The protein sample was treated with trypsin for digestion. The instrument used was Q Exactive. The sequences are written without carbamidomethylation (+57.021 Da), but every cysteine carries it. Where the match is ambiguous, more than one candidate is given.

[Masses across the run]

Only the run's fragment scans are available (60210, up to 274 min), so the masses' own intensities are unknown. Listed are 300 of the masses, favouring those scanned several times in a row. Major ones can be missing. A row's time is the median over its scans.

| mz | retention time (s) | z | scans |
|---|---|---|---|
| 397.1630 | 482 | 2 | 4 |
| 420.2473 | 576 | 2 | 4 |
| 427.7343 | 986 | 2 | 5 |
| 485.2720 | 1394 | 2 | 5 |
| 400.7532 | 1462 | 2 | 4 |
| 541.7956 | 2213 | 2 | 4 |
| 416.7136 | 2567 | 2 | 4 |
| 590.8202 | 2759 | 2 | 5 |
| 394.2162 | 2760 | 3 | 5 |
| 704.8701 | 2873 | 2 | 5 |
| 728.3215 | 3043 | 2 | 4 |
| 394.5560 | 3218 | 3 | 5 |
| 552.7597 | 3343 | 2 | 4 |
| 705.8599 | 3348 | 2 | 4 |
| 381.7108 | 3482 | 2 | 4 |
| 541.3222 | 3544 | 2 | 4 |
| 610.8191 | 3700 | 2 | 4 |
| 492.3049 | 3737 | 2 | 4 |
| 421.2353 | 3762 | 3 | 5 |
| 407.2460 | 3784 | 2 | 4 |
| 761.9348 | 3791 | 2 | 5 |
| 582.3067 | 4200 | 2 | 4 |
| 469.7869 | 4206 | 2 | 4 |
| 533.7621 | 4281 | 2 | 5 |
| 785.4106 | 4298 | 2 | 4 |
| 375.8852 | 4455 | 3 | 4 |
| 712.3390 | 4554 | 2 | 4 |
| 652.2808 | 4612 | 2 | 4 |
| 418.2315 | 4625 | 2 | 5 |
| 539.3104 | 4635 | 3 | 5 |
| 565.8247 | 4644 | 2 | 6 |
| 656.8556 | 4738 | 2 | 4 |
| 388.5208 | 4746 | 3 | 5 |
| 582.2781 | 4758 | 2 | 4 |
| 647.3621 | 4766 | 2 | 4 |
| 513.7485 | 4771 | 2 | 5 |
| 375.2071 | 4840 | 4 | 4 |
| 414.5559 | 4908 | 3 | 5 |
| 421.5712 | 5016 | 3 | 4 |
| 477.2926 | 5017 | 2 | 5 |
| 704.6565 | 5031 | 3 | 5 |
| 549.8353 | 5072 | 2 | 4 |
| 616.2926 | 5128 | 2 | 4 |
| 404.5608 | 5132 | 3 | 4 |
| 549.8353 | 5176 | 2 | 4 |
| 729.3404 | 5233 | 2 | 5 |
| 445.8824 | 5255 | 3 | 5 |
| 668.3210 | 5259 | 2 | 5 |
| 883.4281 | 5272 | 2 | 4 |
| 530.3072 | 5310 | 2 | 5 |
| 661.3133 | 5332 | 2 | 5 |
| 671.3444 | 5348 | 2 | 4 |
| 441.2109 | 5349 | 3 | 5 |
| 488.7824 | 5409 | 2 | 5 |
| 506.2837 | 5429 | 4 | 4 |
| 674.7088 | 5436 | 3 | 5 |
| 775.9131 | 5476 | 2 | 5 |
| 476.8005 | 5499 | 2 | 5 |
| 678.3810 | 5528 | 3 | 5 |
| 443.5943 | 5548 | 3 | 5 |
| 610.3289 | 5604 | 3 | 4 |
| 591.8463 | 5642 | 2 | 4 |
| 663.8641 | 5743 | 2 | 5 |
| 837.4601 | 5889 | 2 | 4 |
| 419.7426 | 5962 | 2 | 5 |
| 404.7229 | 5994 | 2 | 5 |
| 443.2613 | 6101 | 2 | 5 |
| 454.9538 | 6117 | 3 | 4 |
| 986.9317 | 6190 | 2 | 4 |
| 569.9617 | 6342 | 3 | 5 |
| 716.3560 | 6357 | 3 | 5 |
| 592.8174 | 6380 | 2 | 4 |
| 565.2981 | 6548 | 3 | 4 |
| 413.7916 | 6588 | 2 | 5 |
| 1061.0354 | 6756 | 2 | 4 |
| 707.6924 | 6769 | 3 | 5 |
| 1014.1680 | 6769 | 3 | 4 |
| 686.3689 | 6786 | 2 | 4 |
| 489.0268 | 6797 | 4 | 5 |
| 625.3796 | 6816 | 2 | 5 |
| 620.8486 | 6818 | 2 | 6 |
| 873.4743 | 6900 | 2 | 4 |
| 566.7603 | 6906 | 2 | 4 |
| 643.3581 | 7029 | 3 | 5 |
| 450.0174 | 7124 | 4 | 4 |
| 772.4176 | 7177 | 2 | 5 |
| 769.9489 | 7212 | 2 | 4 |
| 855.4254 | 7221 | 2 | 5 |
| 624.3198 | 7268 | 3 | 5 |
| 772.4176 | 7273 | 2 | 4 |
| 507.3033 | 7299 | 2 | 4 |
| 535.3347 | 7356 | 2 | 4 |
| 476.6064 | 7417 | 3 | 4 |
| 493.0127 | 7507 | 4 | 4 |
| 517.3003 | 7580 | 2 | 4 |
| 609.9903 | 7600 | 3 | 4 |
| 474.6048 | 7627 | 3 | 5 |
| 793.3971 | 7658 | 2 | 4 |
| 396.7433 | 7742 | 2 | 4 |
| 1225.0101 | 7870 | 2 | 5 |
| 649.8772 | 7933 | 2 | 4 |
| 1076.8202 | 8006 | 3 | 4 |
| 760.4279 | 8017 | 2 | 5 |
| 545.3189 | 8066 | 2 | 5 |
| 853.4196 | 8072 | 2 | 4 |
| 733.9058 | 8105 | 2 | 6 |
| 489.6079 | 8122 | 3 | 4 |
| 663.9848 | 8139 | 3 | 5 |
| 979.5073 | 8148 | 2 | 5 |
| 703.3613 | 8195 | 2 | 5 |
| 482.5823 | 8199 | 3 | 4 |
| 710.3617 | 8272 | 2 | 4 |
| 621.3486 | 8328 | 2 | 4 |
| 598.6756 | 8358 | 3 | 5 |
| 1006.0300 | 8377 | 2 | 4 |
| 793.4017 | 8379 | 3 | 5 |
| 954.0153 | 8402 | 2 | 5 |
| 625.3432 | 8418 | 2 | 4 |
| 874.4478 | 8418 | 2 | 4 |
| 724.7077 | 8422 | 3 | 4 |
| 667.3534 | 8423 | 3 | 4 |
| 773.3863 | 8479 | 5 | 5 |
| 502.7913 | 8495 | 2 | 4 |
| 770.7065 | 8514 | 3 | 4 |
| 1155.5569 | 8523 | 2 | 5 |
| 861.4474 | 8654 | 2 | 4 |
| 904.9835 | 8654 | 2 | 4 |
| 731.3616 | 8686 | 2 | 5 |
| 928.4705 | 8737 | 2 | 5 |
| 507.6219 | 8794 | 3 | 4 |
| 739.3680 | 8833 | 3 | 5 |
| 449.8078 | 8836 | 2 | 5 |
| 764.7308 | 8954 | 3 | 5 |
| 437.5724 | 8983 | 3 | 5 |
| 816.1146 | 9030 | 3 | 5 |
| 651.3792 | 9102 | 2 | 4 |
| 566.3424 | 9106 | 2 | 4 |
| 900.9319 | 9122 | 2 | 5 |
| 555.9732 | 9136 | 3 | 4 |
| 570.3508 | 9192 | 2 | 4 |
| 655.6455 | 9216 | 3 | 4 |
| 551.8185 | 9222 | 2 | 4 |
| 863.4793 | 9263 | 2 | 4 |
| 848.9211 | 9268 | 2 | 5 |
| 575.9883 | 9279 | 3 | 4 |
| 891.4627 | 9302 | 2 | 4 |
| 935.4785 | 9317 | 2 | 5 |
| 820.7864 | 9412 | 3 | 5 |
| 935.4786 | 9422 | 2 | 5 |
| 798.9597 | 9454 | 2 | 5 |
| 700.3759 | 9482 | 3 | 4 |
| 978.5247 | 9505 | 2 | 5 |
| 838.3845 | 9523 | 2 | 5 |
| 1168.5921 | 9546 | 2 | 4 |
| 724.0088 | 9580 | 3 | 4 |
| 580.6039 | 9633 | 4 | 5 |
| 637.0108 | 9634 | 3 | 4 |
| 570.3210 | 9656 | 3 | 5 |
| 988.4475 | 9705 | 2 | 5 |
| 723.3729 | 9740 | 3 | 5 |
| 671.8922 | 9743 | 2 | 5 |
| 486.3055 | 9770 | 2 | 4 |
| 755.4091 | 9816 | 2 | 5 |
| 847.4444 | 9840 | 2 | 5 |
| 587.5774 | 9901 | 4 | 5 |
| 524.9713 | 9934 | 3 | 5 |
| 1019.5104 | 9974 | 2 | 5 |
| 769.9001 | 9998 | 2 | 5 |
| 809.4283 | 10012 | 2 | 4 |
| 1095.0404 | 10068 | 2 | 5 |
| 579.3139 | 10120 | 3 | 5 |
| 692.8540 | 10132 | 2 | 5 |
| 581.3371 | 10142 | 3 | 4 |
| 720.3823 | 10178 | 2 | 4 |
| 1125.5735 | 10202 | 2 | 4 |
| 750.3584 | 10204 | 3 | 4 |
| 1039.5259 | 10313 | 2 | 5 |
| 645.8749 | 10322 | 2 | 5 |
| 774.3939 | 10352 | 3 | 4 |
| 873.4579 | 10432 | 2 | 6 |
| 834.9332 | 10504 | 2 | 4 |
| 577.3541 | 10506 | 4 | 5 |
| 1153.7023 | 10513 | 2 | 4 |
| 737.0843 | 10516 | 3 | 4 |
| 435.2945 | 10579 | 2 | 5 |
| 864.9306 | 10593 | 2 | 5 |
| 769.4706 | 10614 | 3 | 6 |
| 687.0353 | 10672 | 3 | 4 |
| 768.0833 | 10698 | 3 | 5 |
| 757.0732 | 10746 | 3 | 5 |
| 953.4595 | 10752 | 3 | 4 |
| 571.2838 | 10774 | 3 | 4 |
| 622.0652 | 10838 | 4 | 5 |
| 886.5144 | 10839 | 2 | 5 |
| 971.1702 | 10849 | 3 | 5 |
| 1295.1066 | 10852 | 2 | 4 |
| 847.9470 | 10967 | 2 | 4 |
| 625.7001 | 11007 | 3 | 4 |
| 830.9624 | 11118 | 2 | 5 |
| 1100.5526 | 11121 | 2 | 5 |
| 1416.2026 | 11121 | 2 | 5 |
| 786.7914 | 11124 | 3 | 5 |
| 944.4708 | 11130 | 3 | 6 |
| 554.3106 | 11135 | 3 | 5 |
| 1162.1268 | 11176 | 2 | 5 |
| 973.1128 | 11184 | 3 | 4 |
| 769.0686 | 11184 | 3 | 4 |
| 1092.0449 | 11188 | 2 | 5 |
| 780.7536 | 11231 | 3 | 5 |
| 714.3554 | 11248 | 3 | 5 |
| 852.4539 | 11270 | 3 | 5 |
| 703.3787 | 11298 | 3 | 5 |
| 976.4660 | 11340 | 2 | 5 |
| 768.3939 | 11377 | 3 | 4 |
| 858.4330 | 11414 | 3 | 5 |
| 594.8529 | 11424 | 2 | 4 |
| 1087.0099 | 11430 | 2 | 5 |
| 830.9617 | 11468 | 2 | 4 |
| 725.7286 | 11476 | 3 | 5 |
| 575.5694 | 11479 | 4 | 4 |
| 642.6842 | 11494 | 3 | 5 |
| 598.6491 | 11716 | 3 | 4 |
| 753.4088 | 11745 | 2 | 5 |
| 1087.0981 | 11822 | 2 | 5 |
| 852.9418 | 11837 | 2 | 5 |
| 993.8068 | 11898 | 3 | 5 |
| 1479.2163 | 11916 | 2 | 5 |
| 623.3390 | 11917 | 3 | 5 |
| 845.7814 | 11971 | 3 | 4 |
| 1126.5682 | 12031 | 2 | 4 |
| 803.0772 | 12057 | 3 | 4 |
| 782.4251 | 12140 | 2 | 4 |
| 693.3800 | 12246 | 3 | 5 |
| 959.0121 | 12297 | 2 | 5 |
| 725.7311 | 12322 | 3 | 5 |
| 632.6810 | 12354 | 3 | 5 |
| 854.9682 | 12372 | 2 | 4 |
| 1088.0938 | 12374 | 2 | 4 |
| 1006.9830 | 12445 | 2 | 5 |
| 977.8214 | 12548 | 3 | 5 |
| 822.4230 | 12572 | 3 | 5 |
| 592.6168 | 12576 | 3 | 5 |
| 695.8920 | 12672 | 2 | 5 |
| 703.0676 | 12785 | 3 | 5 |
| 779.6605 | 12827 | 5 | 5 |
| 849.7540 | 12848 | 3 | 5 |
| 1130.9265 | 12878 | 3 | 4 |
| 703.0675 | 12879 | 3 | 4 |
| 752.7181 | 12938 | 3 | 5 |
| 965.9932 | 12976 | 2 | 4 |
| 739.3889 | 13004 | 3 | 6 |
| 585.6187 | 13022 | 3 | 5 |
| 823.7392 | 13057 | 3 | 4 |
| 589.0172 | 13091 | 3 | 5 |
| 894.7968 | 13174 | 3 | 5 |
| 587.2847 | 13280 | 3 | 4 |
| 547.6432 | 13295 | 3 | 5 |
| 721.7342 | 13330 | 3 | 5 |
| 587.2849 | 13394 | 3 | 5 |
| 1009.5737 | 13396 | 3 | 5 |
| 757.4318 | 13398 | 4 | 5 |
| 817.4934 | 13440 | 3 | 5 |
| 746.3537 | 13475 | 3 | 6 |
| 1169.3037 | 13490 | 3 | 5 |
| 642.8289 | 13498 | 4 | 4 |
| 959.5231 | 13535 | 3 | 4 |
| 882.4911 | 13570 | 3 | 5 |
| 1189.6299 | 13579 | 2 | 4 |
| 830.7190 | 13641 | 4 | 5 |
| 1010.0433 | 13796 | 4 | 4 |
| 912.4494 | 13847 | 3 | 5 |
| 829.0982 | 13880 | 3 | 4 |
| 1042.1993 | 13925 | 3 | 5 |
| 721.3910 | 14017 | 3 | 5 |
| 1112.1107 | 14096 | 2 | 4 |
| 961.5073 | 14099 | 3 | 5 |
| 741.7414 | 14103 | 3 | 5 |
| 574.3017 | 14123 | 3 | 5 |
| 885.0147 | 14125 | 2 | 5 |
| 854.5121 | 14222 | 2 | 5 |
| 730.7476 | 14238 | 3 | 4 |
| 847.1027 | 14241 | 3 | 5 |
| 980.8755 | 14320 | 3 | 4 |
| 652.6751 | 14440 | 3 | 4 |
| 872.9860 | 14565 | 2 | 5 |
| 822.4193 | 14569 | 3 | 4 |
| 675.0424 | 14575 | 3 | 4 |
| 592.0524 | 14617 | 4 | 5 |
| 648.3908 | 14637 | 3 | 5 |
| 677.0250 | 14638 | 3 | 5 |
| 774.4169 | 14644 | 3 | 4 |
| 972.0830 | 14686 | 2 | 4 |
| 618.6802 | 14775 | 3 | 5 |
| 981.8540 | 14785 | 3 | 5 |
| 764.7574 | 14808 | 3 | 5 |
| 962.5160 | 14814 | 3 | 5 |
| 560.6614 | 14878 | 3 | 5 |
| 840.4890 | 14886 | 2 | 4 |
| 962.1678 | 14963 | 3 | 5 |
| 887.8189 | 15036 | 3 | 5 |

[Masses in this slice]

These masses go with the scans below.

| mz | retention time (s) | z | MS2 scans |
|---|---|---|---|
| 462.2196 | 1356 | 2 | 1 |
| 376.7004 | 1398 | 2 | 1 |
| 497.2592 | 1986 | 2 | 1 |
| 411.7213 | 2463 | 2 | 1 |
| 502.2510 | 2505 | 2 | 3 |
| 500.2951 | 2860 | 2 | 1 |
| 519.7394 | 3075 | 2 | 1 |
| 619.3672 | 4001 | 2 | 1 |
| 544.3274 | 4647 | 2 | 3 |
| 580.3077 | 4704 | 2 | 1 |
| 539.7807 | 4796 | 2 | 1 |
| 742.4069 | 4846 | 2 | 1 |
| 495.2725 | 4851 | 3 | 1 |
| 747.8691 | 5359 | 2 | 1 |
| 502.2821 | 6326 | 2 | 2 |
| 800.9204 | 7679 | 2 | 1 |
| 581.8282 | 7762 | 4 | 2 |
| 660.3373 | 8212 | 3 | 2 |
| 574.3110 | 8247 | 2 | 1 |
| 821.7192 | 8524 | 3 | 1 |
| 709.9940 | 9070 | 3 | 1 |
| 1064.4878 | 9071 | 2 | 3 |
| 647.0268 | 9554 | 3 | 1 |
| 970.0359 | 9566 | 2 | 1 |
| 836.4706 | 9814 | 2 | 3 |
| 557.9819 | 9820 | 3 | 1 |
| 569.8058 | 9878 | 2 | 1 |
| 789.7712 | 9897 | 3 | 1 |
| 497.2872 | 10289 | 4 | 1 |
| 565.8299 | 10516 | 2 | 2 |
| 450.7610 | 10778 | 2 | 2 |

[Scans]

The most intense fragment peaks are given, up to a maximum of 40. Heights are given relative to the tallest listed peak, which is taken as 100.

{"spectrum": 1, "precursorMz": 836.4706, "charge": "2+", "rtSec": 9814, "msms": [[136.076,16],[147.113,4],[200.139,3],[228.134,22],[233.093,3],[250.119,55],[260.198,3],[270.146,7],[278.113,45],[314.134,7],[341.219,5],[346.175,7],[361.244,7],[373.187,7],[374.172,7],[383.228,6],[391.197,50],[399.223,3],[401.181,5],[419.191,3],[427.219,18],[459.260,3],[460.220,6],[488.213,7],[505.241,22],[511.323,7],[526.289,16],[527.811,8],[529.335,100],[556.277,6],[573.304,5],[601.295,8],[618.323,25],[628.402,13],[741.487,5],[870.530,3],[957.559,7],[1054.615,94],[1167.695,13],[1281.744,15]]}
Proposed sequence: NYLNLPSEIVPATLK 0.99
Ions assigned: 147.113 is y1 +K, 260.198 is y2 +L, 361.244 is y3 +T, 529.335 is y5 +PA, 628.402 is y6 +V, 741.487 is y7 +I, 870.530 is y8 +E, 957.559 is y9 +S, 1054.615 is y10 +P, 527.811 is y10^2+, 1167.695 is y11 +L, 1281.744 is y12 +N, 278.113 is b2 +NY, 391.197 is b3 +L, 505.241 is b4 +N, 618.323 is b5 +L, 511.323 is y5-H2O, 373.187 is b3-H2O, 374.172 is b3-NH3, 488.213 is b4-NH3, 601.295 is b5-NH3, 250.119 is a2, 200.139 is internal LN-CO, 228.134 is internal LN, 270.146 is internal PAT, 314.134 is internal PSE, 341.219 is internal LNL, 383.228 is internal PATL, 427.219 is internal LPSE, 526.289 is internal PSEIV, 136.076 is immonium Y

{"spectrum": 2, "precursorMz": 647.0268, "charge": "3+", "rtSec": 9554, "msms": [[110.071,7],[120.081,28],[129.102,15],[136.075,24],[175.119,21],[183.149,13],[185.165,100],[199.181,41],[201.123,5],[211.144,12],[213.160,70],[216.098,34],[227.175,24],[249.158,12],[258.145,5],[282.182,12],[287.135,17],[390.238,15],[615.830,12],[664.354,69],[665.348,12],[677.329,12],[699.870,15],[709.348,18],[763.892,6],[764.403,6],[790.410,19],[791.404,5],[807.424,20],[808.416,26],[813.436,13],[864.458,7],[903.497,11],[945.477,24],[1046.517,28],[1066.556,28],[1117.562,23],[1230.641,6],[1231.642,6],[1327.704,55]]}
Proposed sequence: VILSGAAPLATHVEEYLR 0.99
Ions assigned: 175.119 is y1 +R, 709.348 is y5, 808.416 is y6 +V, 945.477 is y7 +H, 1046.517 is y8 +T, 1117.562 is y9 +A, 1230.641 is y10 +L, 615.830 is y10^2+, 1327.704 is y11 +P, 664.354 is y11^2+, 699.870 is y12^2+ +A, 763.892 is y14^2+ +GA, 807.424 is y15^2+ +S, 213.160 is b2 +VI, 790.410 is y6-H2O, 791.404 is y6-NH3, 185.165 is a2, 183.149 is internal PL-CO, 201.123 is internal LS, 211.144 is internal PL, 216.098 is internal SGA, 258.145 is internal LSG, 282.182 is internal APL, 287.135 is internal SGAA, 110.071 is immonium H, 136.075 is immonium Y, 1231.642 is y10 M+1
Probable second peptide in the scan: IIYLLECLQK, charge 2, m/z 646.87; its peaks: 227.175 is b2, 390.238 is b3, 677.329 is y5, 903.497 is y7, 1066.556 is y8

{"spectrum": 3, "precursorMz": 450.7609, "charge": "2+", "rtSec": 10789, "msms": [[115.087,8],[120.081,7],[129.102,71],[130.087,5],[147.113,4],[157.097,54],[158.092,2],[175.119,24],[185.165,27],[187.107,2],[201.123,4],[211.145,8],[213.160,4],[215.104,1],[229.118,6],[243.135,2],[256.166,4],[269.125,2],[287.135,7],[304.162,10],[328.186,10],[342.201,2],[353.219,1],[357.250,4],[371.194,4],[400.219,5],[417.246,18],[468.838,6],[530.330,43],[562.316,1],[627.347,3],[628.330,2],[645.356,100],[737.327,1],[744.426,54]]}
Proposed sequence: (carb)-LVDLLER 0.90
Ions assigned: 175.119 is y1 +R, 304.162 is y2 +E, 417.246 is y3 +L, 530.330 is y4 +L, 645.356 is y5 +D, 744.426 is y6 +V, 157.097 is b1 +(carb)-L, 256.166 is b2 +V, 371.194 is b3 +D, 158.092 is y1-NH3, 287.135 is y2-NH3, 400.219 is y3-NH3, 627.347 is y5-H2O, 628.330 is y5-NH3, 129.102 is a1, 187.107 is internal VD-CO, 201.123 is internal DL-CO, 215.104 is internal VD, 229.118 is internal DL, 243.135 is internal LE, 328.186 is internal VDL, 342.201 is internal DLL

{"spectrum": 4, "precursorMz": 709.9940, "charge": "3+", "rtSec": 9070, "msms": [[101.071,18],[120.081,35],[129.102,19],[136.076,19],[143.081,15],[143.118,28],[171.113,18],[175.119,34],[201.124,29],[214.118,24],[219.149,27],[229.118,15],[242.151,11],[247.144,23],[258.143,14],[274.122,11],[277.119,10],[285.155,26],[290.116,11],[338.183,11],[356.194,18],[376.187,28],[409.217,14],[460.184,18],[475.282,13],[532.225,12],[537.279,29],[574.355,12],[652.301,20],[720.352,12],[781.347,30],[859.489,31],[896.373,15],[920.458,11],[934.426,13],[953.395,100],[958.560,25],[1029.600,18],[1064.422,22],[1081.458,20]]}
Proposed sequence: VFEVCLADLQGDEDQAYR 0.99
Ions assigned: 175.119 is y1 +R, 338.183 is y2 +Y, 409.217 is y3 +A, 537.279 is y4 +Q, 652.301 is y5 +D, 781.347 is y6 +E, 896.373 is y7 +D, 953.395 is y8 +G, 1081.458 is y9 +Q, 247.144 is b2 +VF, 376.187 is b3 +E, 934.426 is b8, 1064.422 is y9-NH3, 532.225 is y9-H2O^2+, 219.149 is a2, 201.124 is internal EV-CO, 229.118 is internal EV, 242.151 is internal LQ, 274.122 is internal CL, 277.119 is internal FE, 460.184 is internal CLAD, 101.071 is immonium Q, 120.081 is immonium F, 136.076 is immonium Y
Probable second peptide in the scan: GISMAVDAVVTNLK, charge 2, m/z 709.39; its peaks: 171.113 is b2, 258.143 is b3, 574.355 is y5, 859.489 is y8, 958.560 is y9, 1029.600 is y10

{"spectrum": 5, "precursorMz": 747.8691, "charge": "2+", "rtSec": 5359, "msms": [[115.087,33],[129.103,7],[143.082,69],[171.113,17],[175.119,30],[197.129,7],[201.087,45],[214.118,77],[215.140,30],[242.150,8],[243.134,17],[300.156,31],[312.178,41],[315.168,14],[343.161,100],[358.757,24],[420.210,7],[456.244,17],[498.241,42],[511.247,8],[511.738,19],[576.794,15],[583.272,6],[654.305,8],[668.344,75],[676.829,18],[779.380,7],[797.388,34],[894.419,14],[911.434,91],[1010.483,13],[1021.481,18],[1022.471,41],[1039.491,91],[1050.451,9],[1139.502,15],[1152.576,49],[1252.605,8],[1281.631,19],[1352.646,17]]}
Proposed sequence: (carb)-VAEIQNEGLGEHR 0.90
Ions assigned: 175.119 is y1 +R, 312.178 is y2 +H, 498.241 is y4 +GE, 668.344 is y6 +GL, 797.388 is y7 +E, 911.434 is y8 +N, 1039.491 is y9 +Q, 1152.576 is y10 +I, 576.794 is y10^2+, 1281.631 is y11 +E, 1352.646 is y12 +A, 676.829 is y12^2+, 143.082 is b1 +(carb)-V, 214.118 is b2 +A, 343.161 is b3 +E, 456.244 is b4 +I, 779.380 is y7-H2O, 1021.481 is y9-H2O, 1022.471 is y9-NH3, 511.247 is y9-H2O^2+, 511.738 is y9-NH3^2+, 115.087 is a1, 315.168 is a3, 171.113 is internal GL, 201.087 is internal AE, 215.140 is internal EI-CO, 242.150 is internal IQ, 243.134 is internal EI, 300.156 is internal EGL

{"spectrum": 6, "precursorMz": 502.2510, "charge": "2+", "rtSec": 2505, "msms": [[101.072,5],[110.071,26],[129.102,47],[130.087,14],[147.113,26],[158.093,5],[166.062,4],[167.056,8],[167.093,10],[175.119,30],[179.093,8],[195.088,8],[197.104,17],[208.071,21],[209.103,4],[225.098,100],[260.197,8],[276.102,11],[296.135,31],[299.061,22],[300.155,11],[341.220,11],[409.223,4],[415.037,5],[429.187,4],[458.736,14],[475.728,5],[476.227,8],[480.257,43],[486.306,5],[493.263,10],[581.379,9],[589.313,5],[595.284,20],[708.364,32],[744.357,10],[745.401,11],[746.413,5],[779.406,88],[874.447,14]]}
Proposed sequence: SHAIDAFSR 0.99
Ions assigned: 175.119 is y1 +R, 480.257 is y4 +AFS, 708.364 is y6 +ID, 779.406 is y7 +A, 458.736 is y8^2+ +H, 225.098 is b2 +SH, 296.135 is b3 +A, 409.223 is b4 +I, 595.284 is b6 +DA, 158.093 is y1-NH3, 197.104 is a2, 209.103 is internal HA, 300.155 is internal AID, 110.071 is immonium H

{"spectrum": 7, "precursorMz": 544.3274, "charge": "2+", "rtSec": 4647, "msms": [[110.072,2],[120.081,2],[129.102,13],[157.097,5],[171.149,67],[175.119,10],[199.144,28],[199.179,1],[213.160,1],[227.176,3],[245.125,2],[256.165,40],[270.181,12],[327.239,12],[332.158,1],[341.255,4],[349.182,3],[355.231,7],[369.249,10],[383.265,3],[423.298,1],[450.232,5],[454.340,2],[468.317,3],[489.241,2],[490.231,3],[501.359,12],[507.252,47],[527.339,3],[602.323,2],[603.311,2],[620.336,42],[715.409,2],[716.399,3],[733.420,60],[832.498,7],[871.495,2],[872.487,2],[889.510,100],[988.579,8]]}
Proposed sequence: VVGVLLGTSSR 0.99
Ions assigned: 175.119 is y1 +R, 349.182 is y3 +SS, 450.232 is y4 +T, 507.252 is y5 +G, 620.336 is y6 +L, 733.420 is y7 +L, 889.510 is y9 +GV, 988.579 is y10 +V, 199.144 is b2 +VV, 256.165 is b3 +G, 355.231 is b4 +V, 468.317 is b5 +L, 245.125 is y2-NH3, 332.158 is y3-NH3, 489.241 is y5-H2O, 490.231 is y5-NH3, 602.323 is y6-H2O, 603.311 is y6-NH3, 715.409 is y7-H2O, 716.399 is y7-NH3, 871.495 is y9-H2O, 872.487 is y9-NH3, 171.149 is a2, 327.239 is a4, 129.102 is internal VG-CO, 157.097 is internal VG, 199.179 is internal LL-CO, 213.160 is internal VL, 227.176 is internal LL, 270.181 is internal GVL, 369.249 is internal VGVL, 383.265 is internal GVLL

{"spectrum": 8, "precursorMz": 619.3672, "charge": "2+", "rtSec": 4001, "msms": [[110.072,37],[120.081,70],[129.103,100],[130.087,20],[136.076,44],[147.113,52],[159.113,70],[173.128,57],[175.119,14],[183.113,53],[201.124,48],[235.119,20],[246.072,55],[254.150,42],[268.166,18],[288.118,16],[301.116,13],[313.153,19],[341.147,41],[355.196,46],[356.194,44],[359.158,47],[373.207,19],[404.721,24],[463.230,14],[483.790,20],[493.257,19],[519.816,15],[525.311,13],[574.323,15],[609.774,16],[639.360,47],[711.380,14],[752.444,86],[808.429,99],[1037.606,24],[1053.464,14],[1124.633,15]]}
Proposed sequence: LSATIINHQLK 0.99
Ions assigned: 147.113 is y1 +K, 525.311 is y4 +HQL, 639.360 is y5 +N, 752.444 is y6 +I, 483.790 is y8^2+ +TI, 1037.606 is y9 +A, 1124.633 is y10 +S, 201.124 is b2 +LS, 373.207 is b4 +AT, 129.103 is y1-H2O, 130.087 is y1-NH3, 183.113 is b2-H2O, 254.150 is b3-H2O, 355.196 is b4-H2O, 173.128 is a2, 110.072 is immonium H

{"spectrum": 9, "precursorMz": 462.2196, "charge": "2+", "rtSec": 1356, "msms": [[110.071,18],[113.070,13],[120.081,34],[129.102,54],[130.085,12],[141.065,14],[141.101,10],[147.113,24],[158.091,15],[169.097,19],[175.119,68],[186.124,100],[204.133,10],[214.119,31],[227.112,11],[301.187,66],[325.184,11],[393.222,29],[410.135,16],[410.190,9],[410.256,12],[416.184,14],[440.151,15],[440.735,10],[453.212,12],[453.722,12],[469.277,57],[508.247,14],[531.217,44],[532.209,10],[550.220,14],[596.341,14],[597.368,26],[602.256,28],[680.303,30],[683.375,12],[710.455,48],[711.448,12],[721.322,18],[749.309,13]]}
Proposed sequence: SRGDDAFR 0.99
Ions assigned: 175.119 is y1 +R, 393.222 is y3 +AF, 508.247 is y4 +D, 680.303 is y6 +GD, 416.184 is b4, 531.217 is b5 +D, 602.256 is b6 +A, 749.309 is b7 +F, 158.091 is y1-NH3, 410.190 is y7-NH3^2+, 227.112 is b2-NH3, 721.322 is a7, 453.212 is precursor-H2O^2+, 120.081 is immonium F
Probable second peptide in the scan: NVIKPAPGK, charge 2, m/z 462.29; its peaks: 147.113 is y1, 204.133 is y2, 214.119 is b2, 301.187 is y3, 469.277 is y5, 597.368 is y6, 710.455 is y7

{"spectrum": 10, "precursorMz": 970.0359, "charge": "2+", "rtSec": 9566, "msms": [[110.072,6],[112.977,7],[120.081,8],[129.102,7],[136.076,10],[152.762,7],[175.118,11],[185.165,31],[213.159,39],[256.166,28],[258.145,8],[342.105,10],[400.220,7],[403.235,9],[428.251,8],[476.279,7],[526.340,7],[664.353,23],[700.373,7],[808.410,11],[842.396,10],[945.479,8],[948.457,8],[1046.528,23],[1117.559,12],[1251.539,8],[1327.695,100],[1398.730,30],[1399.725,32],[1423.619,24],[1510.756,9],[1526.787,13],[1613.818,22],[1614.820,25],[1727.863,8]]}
Same neutral mass as scan 2, in a different charge state and at about the same time. Shared peaks include scan 2's b2, y1, y6, y7, y8, y9, y11 and y11^2+.
Proposed sequence: VILSGAAPLATHVEEYLR 0.99
Ions assigned: 175.118 is y1 +R, 808.410 is y6, 945.479 is y7 +H, 1046.528 is y8 +T, 1117.559 is y9 +A, 1327.695 is y11 +PL, 664.353 is y11^2+, 1398.730 is y12 +A, 1526.787 is y14 +GA, 1613.818 is y15 +S, 213.159 is b2 +VI, 185.165 is a2, 258.145 is internal LSG, 110.072 is immonium H, 136.076 is immonium Y, 1399.725 is y12 M+1, 1614.820 is y15 M+1

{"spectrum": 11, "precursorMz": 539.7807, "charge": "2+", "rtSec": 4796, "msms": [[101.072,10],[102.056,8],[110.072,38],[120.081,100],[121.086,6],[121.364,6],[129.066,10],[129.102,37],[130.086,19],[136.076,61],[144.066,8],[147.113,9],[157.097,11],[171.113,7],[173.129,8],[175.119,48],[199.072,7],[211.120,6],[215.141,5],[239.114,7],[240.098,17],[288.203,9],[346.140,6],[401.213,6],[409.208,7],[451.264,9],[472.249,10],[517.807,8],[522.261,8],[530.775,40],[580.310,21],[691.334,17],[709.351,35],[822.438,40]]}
Proposed sequence: QQLEEYLR 0.99
Ions assigned: 175.119 is y1 +R, 288.203 is y2 +L, 451.264 is y3 +Y, 580.310 is y4 +E, 709.351 is y5 +E, 822.438 is y6 +L, 691.334 is y5-H2O, 239.114 is b2-H2O, 240.098 is b2-NH3, 101.072 is a1, 530.775 is precursor-H2O^2+, 102.056 is immonium E, 136.076 is immonium Y

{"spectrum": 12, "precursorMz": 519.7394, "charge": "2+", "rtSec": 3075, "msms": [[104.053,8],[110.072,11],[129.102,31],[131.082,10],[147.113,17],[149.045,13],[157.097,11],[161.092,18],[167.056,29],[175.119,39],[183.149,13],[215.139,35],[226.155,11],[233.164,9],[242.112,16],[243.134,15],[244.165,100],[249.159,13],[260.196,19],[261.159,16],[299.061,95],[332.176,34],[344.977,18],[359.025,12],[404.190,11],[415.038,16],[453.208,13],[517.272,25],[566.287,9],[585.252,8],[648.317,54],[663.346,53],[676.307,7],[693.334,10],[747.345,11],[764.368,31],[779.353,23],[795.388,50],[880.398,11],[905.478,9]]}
Proposed sequence: GTTMMLNDR 0.99
Ions assigned: 175.119 is y1 +R, 404.190 is y3 +ND, 517.272 is y4 +L, 648.317 is y5 +M, 779.353 is y6 +M, 880.398 is y7 +T, 242.112 is b3-H2O, 131.082 is a2, 104.053 is immonium M

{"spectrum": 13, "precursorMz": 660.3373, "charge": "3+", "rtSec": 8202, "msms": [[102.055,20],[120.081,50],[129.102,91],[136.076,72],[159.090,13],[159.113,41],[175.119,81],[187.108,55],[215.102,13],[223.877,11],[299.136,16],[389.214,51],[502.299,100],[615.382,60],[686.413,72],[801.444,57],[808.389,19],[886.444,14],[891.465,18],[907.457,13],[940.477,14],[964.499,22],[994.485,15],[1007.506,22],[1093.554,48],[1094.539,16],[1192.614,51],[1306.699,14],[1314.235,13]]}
Proposed sequence: VSEDDKLVEYDALLVDR 0.99
Ions assigned: 175.119 is y1 +R, 389.214 is y3 +VD, 502.299 is y4 +L, 615.382 is y5 +L, 686.413 is y6 +A, 801.444 is y7 +D, 964.499 is y8 +Y, 1093.554 is y9 +E, 1192.614 is y10 +V, 940.477 is y16^2+, 187.108 is b2 +VS, 886.444 is b8, 159.113 is a2, 215.102 is internal VD, 102.055 is immonium E, 136.076 is immonium Y

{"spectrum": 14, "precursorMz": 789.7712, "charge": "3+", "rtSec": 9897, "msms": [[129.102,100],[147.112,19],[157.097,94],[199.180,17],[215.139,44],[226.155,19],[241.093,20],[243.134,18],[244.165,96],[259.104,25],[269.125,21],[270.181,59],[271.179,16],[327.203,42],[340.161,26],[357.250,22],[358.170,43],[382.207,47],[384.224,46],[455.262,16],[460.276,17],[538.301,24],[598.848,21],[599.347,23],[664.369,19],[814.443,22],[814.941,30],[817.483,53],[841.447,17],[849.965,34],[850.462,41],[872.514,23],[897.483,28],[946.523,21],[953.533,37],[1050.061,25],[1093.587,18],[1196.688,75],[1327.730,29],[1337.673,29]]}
Proposed sequence: (carb)-LLGGATIASGGVMPNIHQHLLPK 0.90
Ions assigned: 147.112 is y1 +K, 244.165 is y2 +P, 357.250 is y3 +L, 872.514 is y7, 1196.688 is y10 +PNI, 598.848 is y10^2+, 1327.730 is y11 +M, 664.369 is y11^2+, 814.443 is y15^2+, 849.965 is y16^2+ +A, 157.097 is b1 +(carb)-L, 270.181 is b2 +L, 327.203 is b3 +G, 384.224 is b4 +G, 455.262 is b5 +A, 226.155 is y2-H2O, 841.447 is y16-NH3^2+, 538.301 is b6-H2O, 129.102 is a1, 215.139 is internal TI, 599.347 is y10^2+ M+1, 814.941 is y15^2+ M+1, 850.462 is y16^2+ M+1

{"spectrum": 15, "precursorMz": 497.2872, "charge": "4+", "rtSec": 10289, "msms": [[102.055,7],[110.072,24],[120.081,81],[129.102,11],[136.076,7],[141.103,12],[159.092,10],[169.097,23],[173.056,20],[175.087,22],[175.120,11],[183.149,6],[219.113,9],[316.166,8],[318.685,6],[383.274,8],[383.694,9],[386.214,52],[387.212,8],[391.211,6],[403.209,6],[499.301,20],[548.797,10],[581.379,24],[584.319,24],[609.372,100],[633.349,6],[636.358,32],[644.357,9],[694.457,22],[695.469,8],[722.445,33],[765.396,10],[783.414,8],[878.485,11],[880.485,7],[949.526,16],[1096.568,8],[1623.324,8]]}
Proposed sequence: LRLPELPAFALEHLPNR 0.99
Ions assigned: 175.120 is y1 +R, 386.214 is y3 +PN, 499.301 is y4 +L, 636.358 is y5 +H, 318.685 is y5^2+, 765.396 is y6 +E, 878.485 is y7 +L, 949.526 is y8 +A, 548.797 is y9^2+ +F, 584.319 is y10^2+ +A, 383.274 is b3 +LRL, 609.372 is b5 +PE, 722.445 is b6 +L, 581.379 is a5, 694.457 is a6, 141.103 is internal PA-CO, 169.097 is internal PA, 219.113 is internal AF, 316.166 is internal PAF, 102.055 is immonium E, 110.072 is immonium H, 120.081 is immonium F

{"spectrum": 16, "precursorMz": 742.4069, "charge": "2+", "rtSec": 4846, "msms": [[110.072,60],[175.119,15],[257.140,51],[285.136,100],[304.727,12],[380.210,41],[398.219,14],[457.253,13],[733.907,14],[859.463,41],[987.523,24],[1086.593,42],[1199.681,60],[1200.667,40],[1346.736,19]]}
Proposed sequence: HFIVQTSLTPNAR 0.99
Ions assigned: 175.119 is y1 +R, 457.253 is y4 +PNA, 859.463 is y8, 987.523 is y9 +Q, 1086.593 is y10 +V, 1199.681 is y11 +I, 1346.736 is y12 +F, 285.136 is b2 +HF, 398.219 is b3 +I, 380.210 is b3-H2O, 257.140 is a2, 110.072 is immonium H

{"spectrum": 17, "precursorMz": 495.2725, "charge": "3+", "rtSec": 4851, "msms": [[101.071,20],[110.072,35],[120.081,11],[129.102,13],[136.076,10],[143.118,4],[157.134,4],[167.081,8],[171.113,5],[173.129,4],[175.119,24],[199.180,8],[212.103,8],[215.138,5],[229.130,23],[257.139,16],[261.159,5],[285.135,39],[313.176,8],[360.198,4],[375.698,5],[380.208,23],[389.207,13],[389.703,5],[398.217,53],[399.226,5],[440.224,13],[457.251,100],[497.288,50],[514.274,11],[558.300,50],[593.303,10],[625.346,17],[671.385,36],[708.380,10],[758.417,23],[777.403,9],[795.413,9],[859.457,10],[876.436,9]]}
The same neutral mass as scan 16, at another charge and at about the same time. Shared peaks include that scan's b2, b3, y1, y4 and y8.
Proposed sequence: HFIVQTSLTPNAR 0.99
Ions assigned: 175.119 is y1 +R, 360.198 is y3 +NA, 457.251 is y4 +P, 229.130 is y4^2+, 558.300 is y5 +T, 671.385 is y6 +L, 758.417 is y7 +S, 859.457 is y8 +T, 285.135 is b2 +HF, 398.217 is b3 +I, 497.288 is b4 +V, 625.346 is b5 +Q, 313.176 is b5^2+, 440.224 is y4-NH3, 380.208 is b3-H2O, 708.380 is b6-H2O, 795.413 is b7-H2O, 257.139 is a2, 212.103 is internal PN, 215.138 is internal LT, 261.159 is internal FI, 399.226 is internal SLTP, 101.071 is immonium Q, 110.072 is immonium H, 120.081 is immonium F

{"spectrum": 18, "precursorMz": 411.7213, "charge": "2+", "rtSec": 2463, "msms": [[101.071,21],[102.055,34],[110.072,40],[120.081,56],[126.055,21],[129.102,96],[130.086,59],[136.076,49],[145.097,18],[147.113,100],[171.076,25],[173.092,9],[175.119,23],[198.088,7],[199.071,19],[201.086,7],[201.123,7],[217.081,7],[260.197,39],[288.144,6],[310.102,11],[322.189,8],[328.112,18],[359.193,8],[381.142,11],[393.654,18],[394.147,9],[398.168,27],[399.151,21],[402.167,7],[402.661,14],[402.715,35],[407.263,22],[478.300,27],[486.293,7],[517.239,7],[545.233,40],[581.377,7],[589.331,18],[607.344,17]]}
Proposed sequence: unknown

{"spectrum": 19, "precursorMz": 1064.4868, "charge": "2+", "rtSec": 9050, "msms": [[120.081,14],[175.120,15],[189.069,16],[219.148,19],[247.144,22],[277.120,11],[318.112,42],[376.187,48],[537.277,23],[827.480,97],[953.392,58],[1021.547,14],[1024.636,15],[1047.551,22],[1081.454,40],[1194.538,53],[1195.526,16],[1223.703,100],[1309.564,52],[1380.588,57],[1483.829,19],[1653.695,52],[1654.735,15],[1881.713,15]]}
Same neutral mass as scan 4, in a different charge state and at about the same time. Shared peaks include that scan's b2, b3, y1, y4, y8 and y9.
Proposed sequence: VFEVCLADLQGDEDQAYR 0.99
Ions assigned: 175.120 is y1 +R, 537.277 is y4 +QAY, 953.392 is y8, 1081.454 is y9 +Q, 1194.538 is y10 +L, 1309.564 is y11 +D, 1380.588 is y12 +A, 247.144 is b2 +VF, 376.187 is b3 +E, 219.148 is a2, 277.120 is internal FE, 120.081 is immonium F

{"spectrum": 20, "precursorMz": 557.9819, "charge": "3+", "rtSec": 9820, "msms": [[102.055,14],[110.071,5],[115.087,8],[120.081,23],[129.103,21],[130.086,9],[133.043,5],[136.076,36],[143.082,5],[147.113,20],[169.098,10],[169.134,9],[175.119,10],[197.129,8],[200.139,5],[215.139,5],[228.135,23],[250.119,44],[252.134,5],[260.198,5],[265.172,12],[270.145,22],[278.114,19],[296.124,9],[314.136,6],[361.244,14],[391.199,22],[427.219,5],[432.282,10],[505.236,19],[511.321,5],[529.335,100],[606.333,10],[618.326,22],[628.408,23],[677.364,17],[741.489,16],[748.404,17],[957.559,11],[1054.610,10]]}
The same neutral mass as scan 1, in a different charge state and at about the same time. The peaks in common include scan 1's y1, y2, y3, y5, y6, y7, y9 and y10.
Proposed sequence: NYLNLPSEIVPATLK 0.99
Ions assigned: 147.113 is y1 +K, 260.198 is y2 +L, 361.244 is y3 +T, 432.282 is y4 +A, 529.335 is y5 +P, 265.172 is y5^2+, 628.408 is y6 +V, 741.489 is y7 +I, 957.559 is y9 +SE, 1054.610 is y10 +P, 278.114 is b2 +NY, 391.199 is b3 +L, 505.236 is b4 +N, 618.326 is b5 +L, 129.103 is y1-H2O, 130.086 is y1-NH3, 511.321 is y5-H2O, 250.119 is a2, 169.098 is internal PA, 169.134 is internal VP-CO, 197.129 is internal VP, 200.139 is internal LN-CO, 215.139 is internal TL, 228.135 is internal LN, 252.134 is internal PAT-H2O, 270.145 is internal PAT, 296.124 is internal PSE-H2O, 314.136 is internal PSE, 427.219 is internal LPSE, 102.055 is immonium E, 136.076 is immonium Y

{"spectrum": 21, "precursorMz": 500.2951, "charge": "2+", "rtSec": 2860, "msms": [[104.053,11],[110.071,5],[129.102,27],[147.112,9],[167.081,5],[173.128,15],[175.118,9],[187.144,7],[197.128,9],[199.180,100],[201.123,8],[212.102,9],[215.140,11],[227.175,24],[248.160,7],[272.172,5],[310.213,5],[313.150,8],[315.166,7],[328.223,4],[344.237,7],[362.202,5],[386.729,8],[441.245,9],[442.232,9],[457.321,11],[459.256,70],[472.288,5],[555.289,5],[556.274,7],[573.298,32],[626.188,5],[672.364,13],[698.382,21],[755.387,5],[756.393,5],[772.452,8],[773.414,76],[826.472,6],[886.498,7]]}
Proposed sequence: LITVNPNTK 0.99
Ions assigned: 147.112 is y1 +K, 248.160 is y2 +T, 362.202 is y3 +N, 459.256 is y4 +P, 573.298 is y5 +N, 672.364 is y6 +V, 773.414 is y7 +T, 886.498 is y8 +I, 227.175 is b2 +LI, 328.223 is b3 +T, 129.102 is y1-H2O, 441.245 is y4-H2O, 442.232 is y4-NH3, 555.289 is y5-H2O, 556.274 is y5-NH3, 756.393 is y7-NH3, 310.213 is b3-H2O, 199.180 is a2, 173.128 is internal TV-CO, 187.144 is internal IT-CO, 197.128 is internal IT-H2O, 201.123 is internal TV, 212.102 is internal NP, 215.140 is internal IT, 313.150 is internal PNT, 315.166 is internal TVN

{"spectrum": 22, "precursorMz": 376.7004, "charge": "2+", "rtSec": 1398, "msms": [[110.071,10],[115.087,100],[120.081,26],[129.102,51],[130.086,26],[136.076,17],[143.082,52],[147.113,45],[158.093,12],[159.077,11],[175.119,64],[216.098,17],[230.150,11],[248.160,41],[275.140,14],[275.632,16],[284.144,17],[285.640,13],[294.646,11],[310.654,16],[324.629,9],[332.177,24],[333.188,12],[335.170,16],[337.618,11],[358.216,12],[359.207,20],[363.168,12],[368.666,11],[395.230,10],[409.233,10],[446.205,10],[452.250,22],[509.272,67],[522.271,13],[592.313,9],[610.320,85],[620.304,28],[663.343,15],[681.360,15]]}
Proposed sequence: AATGGFTK 0.99
Ions assigned: 147.113 is y1 +K, 248.160 is y2 +T, 395.230 is y3 +F, 452.250 is y4 +G, 509.272 is y5 +G, 610.320 is y6 +T, 681.360 is y7 +A, 143.082 is b2 +AA, 129.102 is y1-H2O, 130.086 is y1-NH3, 230.150 is y2-H2O, 592.313 is y6-H2O, 663.343 is y7-H2O, 332.177 is y7-H2O^2+, 115.087 is a2, 159.077 is internal TG, 216.098 is internal TGG, 363.168 is internal TGGF, 120.081 is immonium F

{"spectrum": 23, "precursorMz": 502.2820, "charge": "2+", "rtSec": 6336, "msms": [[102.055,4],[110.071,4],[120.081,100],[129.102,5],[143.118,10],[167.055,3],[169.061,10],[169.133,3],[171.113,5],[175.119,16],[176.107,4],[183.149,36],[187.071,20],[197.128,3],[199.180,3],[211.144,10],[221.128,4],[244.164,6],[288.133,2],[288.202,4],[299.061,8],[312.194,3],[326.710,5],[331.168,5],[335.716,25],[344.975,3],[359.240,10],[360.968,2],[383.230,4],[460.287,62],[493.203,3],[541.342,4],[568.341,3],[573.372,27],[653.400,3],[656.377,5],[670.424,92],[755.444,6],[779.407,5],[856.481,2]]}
Proposed sequence: EGFPITAIR 0.99
Ions assigned: 175.119 is y1 +R, 288.202 is y2 +I, 359.240 is y3 +A, 460.287 is y4 +T, 573.372 is y5 +I, 670.424 is y6 +P, 335.716 is y6^2+, 187.071 is b2 +EG, 653.400 is y6-NH3, 326.710 is y6-H2O^2+, 169.061 is b2-H2O, 102.055 is a1, 183.149 is internal PI-CO, 211.144 is internal PI, 312.194 is internal PIT, 383.230 is internal PITA, 120.081 is immonium F

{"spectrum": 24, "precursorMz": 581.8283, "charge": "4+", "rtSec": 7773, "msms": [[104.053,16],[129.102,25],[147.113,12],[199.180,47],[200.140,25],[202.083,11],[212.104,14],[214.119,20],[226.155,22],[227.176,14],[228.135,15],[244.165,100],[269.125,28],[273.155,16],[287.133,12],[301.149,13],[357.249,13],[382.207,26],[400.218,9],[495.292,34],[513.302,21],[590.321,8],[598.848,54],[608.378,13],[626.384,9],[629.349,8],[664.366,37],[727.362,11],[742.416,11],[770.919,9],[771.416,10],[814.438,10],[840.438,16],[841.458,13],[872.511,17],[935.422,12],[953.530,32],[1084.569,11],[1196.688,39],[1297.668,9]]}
Relative to scan 14, the neutral mass is about 43.01 Da lighter. Shared peaks include that scan's y1, y2, y3, y7, y10, y10^2+, y11^2+ and y15^2+. Moved by the same mass: scan 14's b2 to 227.176.
Proposed sequence: LLGGATIASGGVMPNIHQHLLPK 0.99
Ions assigned: 147.113 is y1 +K, 244.165 is y2 +P, 357.249 is y3 +L, 872.511 is y7, 1196.688 is y10 +PNI, 598.848 is y10^2+, 664.366 is y11^2+ +M, 742.416 is y13^2+ +GV, 770.919 is y14^2+ +G, 814.438 is y15^2+ +S, 227.176 is b2 +LL, 513.302 is b6, 626.384 is b7 +I, 129.102 is y1-H2O, 226.155 is y2-H2O, 495.292 is b6-H2O, 608.378 is b7-H2O, 199.180 is a2, 200.140 is internal NI-CO, 202.083 is internal SGG, 212.104 is internal PN, 214.119 is internal GGV, 228.135 is internal NI, 287.133 is internal GGAT, 301.149 is internal SGGV, 727.362 is internal PNIHQH, 104.053 is immonium M, 771.416 is y14^2+ M+1

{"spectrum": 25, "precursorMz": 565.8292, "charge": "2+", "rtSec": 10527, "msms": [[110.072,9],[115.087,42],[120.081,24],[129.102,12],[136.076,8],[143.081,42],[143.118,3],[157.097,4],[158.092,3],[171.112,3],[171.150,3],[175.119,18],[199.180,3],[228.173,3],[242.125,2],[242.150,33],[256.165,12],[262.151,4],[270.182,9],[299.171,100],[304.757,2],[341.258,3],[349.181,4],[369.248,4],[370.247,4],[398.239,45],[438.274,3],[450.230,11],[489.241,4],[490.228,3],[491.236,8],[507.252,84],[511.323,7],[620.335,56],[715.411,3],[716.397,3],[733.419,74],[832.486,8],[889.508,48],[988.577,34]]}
Compared with scan 7, this peptide measures about 43.00 Da heavier. The peaks in common include scan 7's y1, y3, y4, y5, y6, y7, y9 and y10. Moved by the same mass: scan 7's b2 to 242.150, b3 to 299.171, b4 to 398.239, b5 to 511.323.
Proposed sequence: (carb)-VVGVLLGTSSR 0.90
Ions assigned: 175.119 is y1 +R, 262.151 is y2 +S, 349.181 is y3 +S, 450.230 is y4 +T, 507.252 is y5 +G, 620.335 is y6 +L, 733.419 is y7 +L, 832.486 is y8 +V, 889.508 is y9 +G, 988.577 is y10 +V, 143.081 is b1 +(carb)-V, 242.150 is b2 +V, 299.171 is b3 +G, 398.239 is b4 +V, 511.323 is b5 +L, 158.092 is y1-NH3, 489.241 is y5-H2O, 490.228 is y5-NH3, 715.411 is y7-H2O, 716.397 is y7-NH3, 115.087 is a1, 370.247 is a4, 129.102 is internal VG-CO, 143.118 is internal LG-CO, 157.097 is internal VG, 171.112 is internal LG, 256.165 is internal VGV, 270.182 is internal GVL, 369.248 is internal VGVL

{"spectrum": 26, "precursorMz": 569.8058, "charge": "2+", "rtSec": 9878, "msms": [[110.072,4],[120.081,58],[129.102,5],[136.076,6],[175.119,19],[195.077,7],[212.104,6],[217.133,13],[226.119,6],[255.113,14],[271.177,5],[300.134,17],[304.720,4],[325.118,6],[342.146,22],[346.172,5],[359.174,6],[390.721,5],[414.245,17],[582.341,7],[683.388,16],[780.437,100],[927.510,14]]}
Proposed sequence: NPFPTFFLR 0.99
Ions assigned: 175.119 is y1 +R, 582.341 is y4 +FFL, 683.388 is y5 +T, 780.437 is y6 +P, 390.721 is y6^2+, 927.510 is y7 +F, 212.104 is b2 +NP, 359.174 is b3 +F, 271.177 is y2-NH3, 195.077 is b2-NH3, 342.146 is b3-NH3, 120.081 is immonium F

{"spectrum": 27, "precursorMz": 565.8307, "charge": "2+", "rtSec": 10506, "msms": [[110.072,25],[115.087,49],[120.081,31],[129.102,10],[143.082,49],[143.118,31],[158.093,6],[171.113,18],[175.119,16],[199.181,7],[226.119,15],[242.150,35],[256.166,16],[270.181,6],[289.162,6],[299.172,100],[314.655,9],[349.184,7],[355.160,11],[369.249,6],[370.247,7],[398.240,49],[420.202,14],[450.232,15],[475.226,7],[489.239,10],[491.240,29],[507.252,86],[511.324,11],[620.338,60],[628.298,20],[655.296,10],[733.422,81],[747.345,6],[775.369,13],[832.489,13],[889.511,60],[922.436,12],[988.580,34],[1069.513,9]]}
The same precursor as scan 25 and at about the same time. The peaks in common include scan 25's y3, y4, y5, y6, y7, y8, y9 and y10.
Proposed sequence: (carb)-VVGVLLGTSSR 0.90
Ions assigned: 175.119 is y1 +R, 349.184 is y3 +SS, 450.232 is y4 +T, 507.252 is y5 +G, 620.338 is y6 +L, 733.422 is y7 +L, 832.489 is y8 +V, 889.511 is y9 +G, 988.580 is y10 +V, 143.082 is b1 +(carb)-V, 242.150 is b2 +V, 299.172 is b3 +G, 398.240 is b4 +V, 511.324 is b5 +L, 158.093 is y1-NH3, 489.239 is y5-H2O, 115.087 is a1, 370.247 is a4, 143.118 is internal LG-CO, 171.113 is internal LG, 256.166 is internal VGV, 270.181 is internal GVL, 369.249 is internal VGVL

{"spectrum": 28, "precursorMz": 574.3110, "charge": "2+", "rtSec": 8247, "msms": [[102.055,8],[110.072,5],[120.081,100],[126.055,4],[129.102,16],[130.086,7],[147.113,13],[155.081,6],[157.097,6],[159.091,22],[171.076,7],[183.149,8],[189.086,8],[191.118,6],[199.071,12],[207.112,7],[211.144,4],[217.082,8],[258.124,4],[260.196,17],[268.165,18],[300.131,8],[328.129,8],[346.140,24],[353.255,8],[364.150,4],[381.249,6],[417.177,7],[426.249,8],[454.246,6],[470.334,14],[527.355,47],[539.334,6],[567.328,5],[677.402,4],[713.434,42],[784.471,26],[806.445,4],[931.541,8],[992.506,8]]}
Proposed sequence: ESFAWGPIIK 0.99
Ions assigned: 147.113 is y1 +K, 260.196 is y2 +I, 470.334 is y4 +PI, 527.355 is y5 +G, 713.434 is y6 +W, 784.471 is y7 +A, 931.541 is y8 +F, 217.082 is b2 +ES, 364.150 is b3 +F, 129.102 is y1-H2O, 130.086 is y1-NH3, 199.071 is b2-H2O, 346.140 is b3-H2O, 417.177 is b4-H2O, 102.055 is a1, 189.086 is a2, 155.081 is internal GP, 183.149 is internal PI-CO, 211.144 is internal PI, 258.124 is internal AW, 268.165 is internal GPI, 381.249 is internal GPII, 454.246 is internal WGPI, 120.081 is immonium F, 159.091 is immonium W

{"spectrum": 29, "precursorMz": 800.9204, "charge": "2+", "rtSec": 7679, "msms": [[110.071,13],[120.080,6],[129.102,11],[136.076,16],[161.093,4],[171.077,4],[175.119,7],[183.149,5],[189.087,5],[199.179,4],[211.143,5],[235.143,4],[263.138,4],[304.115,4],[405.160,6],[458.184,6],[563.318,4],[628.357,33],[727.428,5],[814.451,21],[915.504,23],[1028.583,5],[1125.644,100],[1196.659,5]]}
Proposed sequence: TSTDAPLTSVPVWAR 0.98
Ions assigned: 175.119 is y1 +R, 628.357 is y5, 727.428 is y6 +V, 814.451 is y7 +S, 915.504 is y8 +T, 1028.583 is y9 +L, 1125.644 is y10 +P, 563.318 is y10^2+, 1196.659 is y11 +A, 189.087 is b2 +TS, 405.160 is b4 +TD, 171.077 is b2-H2O, 458.184 is b5-H2O, 161.093 is a2, 183.149 is internal PL-CO, 211.143 is internal PL, 304.115 is internal STD

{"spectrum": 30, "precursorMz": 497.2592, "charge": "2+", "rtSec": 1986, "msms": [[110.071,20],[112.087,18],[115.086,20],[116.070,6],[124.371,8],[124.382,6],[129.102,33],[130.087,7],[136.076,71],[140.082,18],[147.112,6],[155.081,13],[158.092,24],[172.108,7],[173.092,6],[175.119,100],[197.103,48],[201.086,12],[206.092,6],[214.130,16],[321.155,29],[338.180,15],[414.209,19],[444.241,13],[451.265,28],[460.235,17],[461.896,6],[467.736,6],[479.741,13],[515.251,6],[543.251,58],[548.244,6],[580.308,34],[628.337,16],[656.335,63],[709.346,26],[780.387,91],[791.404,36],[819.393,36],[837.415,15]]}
Proposed sequence: no peptide assigned

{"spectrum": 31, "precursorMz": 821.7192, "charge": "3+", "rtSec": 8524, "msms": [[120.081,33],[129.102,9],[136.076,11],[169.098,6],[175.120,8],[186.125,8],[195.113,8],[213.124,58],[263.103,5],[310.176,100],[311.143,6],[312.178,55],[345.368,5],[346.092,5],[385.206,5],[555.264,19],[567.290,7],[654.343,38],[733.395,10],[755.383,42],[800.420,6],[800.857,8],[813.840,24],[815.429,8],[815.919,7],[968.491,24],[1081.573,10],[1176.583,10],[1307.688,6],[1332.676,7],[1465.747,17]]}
Proposed sequence: FDDDENVYPSSIINVTVGADHR 0.90
Ions assigned: 175.120 is y1 +R, 312.178 is y2 +H, 555.264 is y5 +GAD, 654.343 is y6 +V, 755.383 is y7 +T, 968.491 is y9 +NV, 1081.573 is y10 +I, 733.395 is y14^2+, 263.103 is b2 +FD, 385.206 is internal PSSI, 120.081 is immonium F, 136.076 is immonium Y

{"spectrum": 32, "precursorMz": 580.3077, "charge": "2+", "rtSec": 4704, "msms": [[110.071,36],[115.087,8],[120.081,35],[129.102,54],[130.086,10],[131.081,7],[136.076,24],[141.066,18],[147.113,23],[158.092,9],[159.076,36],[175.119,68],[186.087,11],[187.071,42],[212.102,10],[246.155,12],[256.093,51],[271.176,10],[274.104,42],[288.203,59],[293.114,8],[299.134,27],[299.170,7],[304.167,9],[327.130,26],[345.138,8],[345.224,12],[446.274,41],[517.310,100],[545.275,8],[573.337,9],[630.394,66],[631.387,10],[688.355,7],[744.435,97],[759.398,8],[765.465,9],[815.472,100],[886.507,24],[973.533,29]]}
Proposed sequence: ADSAANLASLAR 0.99
Ions assigned: 175.119 is y1 +R, 246.155 is y2 +A, 446.274 is y4 +SL, 517.310 is y5 +A, 630.394 is y6 +L, 744.435 is y7 +N, 815.472 is y8 +A, 886.507 is y9 +A, 973.533 is y10 +S, 187.071 is b2 +AD, 274.104 is b3 +S, 345.138 is b4 +A, 158.092 is y1-NH3, 256.093 is b3-H2O, 327.130 is b4-H2O, 159.076 is a2, 186.087 is internal AN, 299.170 is internal ANL

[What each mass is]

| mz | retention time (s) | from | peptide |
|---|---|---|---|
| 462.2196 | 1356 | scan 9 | SRGDDAFR |
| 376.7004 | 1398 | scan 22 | AATGGFTK |
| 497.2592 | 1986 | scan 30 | unlabelled |
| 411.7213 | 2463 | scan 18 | unlabelled |
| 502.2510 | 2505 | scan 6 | SHAIDAFSR |
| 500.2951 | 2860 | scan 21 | LITVNPNTK |
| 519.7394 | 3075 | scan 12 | GTTMMLNDR |
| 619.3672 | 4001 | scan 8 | LSATIINHQLK |
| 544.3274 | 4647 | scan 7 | VVGVLLGTSSR |
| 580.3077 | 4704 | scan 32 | ADSAANLASLAR |
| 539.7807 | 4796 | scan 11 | QQLEEYLR |
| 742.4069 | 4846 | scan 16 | HFIVQTSLTPNAR |
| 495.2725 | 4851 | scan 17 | HFIVQTSLTPNAR |
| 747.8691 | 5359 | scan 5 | (carb)-VAEIQNEGLGEHR |
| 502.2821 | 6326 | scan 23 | EGFPITAIR |
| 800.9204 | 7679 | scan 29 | TSTDAPLTSVPVWAR |
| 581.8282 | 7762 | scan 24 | LLGGATIASGGVMPNIHQHLLPK |
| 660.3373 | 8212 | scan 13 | VSEDDKLVEYDALLVDR |
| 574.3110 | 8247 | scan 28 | ESFAWGPIIK |
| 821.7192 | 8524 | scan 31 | FDDDENVYPSSIINVTVGADHR |
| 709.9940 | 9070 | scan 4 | VFEVCLADLQGDEDQAYR |
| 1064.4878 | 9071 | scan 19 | VFEVCLADLQGDEDQAYR |
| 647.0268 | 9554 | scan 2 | VILSGAAPLATHVEEYLR |
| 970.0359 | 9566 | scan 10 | VILSGAAPLATHVEEYLR |
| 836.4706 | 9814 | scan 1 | NYLNLPSEIVPATLK |
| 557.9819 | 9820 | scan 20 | NYLNLPSEIVPATLK |
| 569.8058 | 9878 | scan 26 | NPFPTFFLR |
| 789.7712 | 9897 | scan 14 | (carb)-LLGGATIASGGVMPNIHQHLLPK |
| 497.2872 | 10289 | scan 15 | LRLPELPAFALEHLPNR |
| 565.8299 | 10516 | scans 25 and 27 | (carb)-VVGVLLGTSSR |
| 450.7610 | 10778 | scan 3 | (carb)-LVDLLER |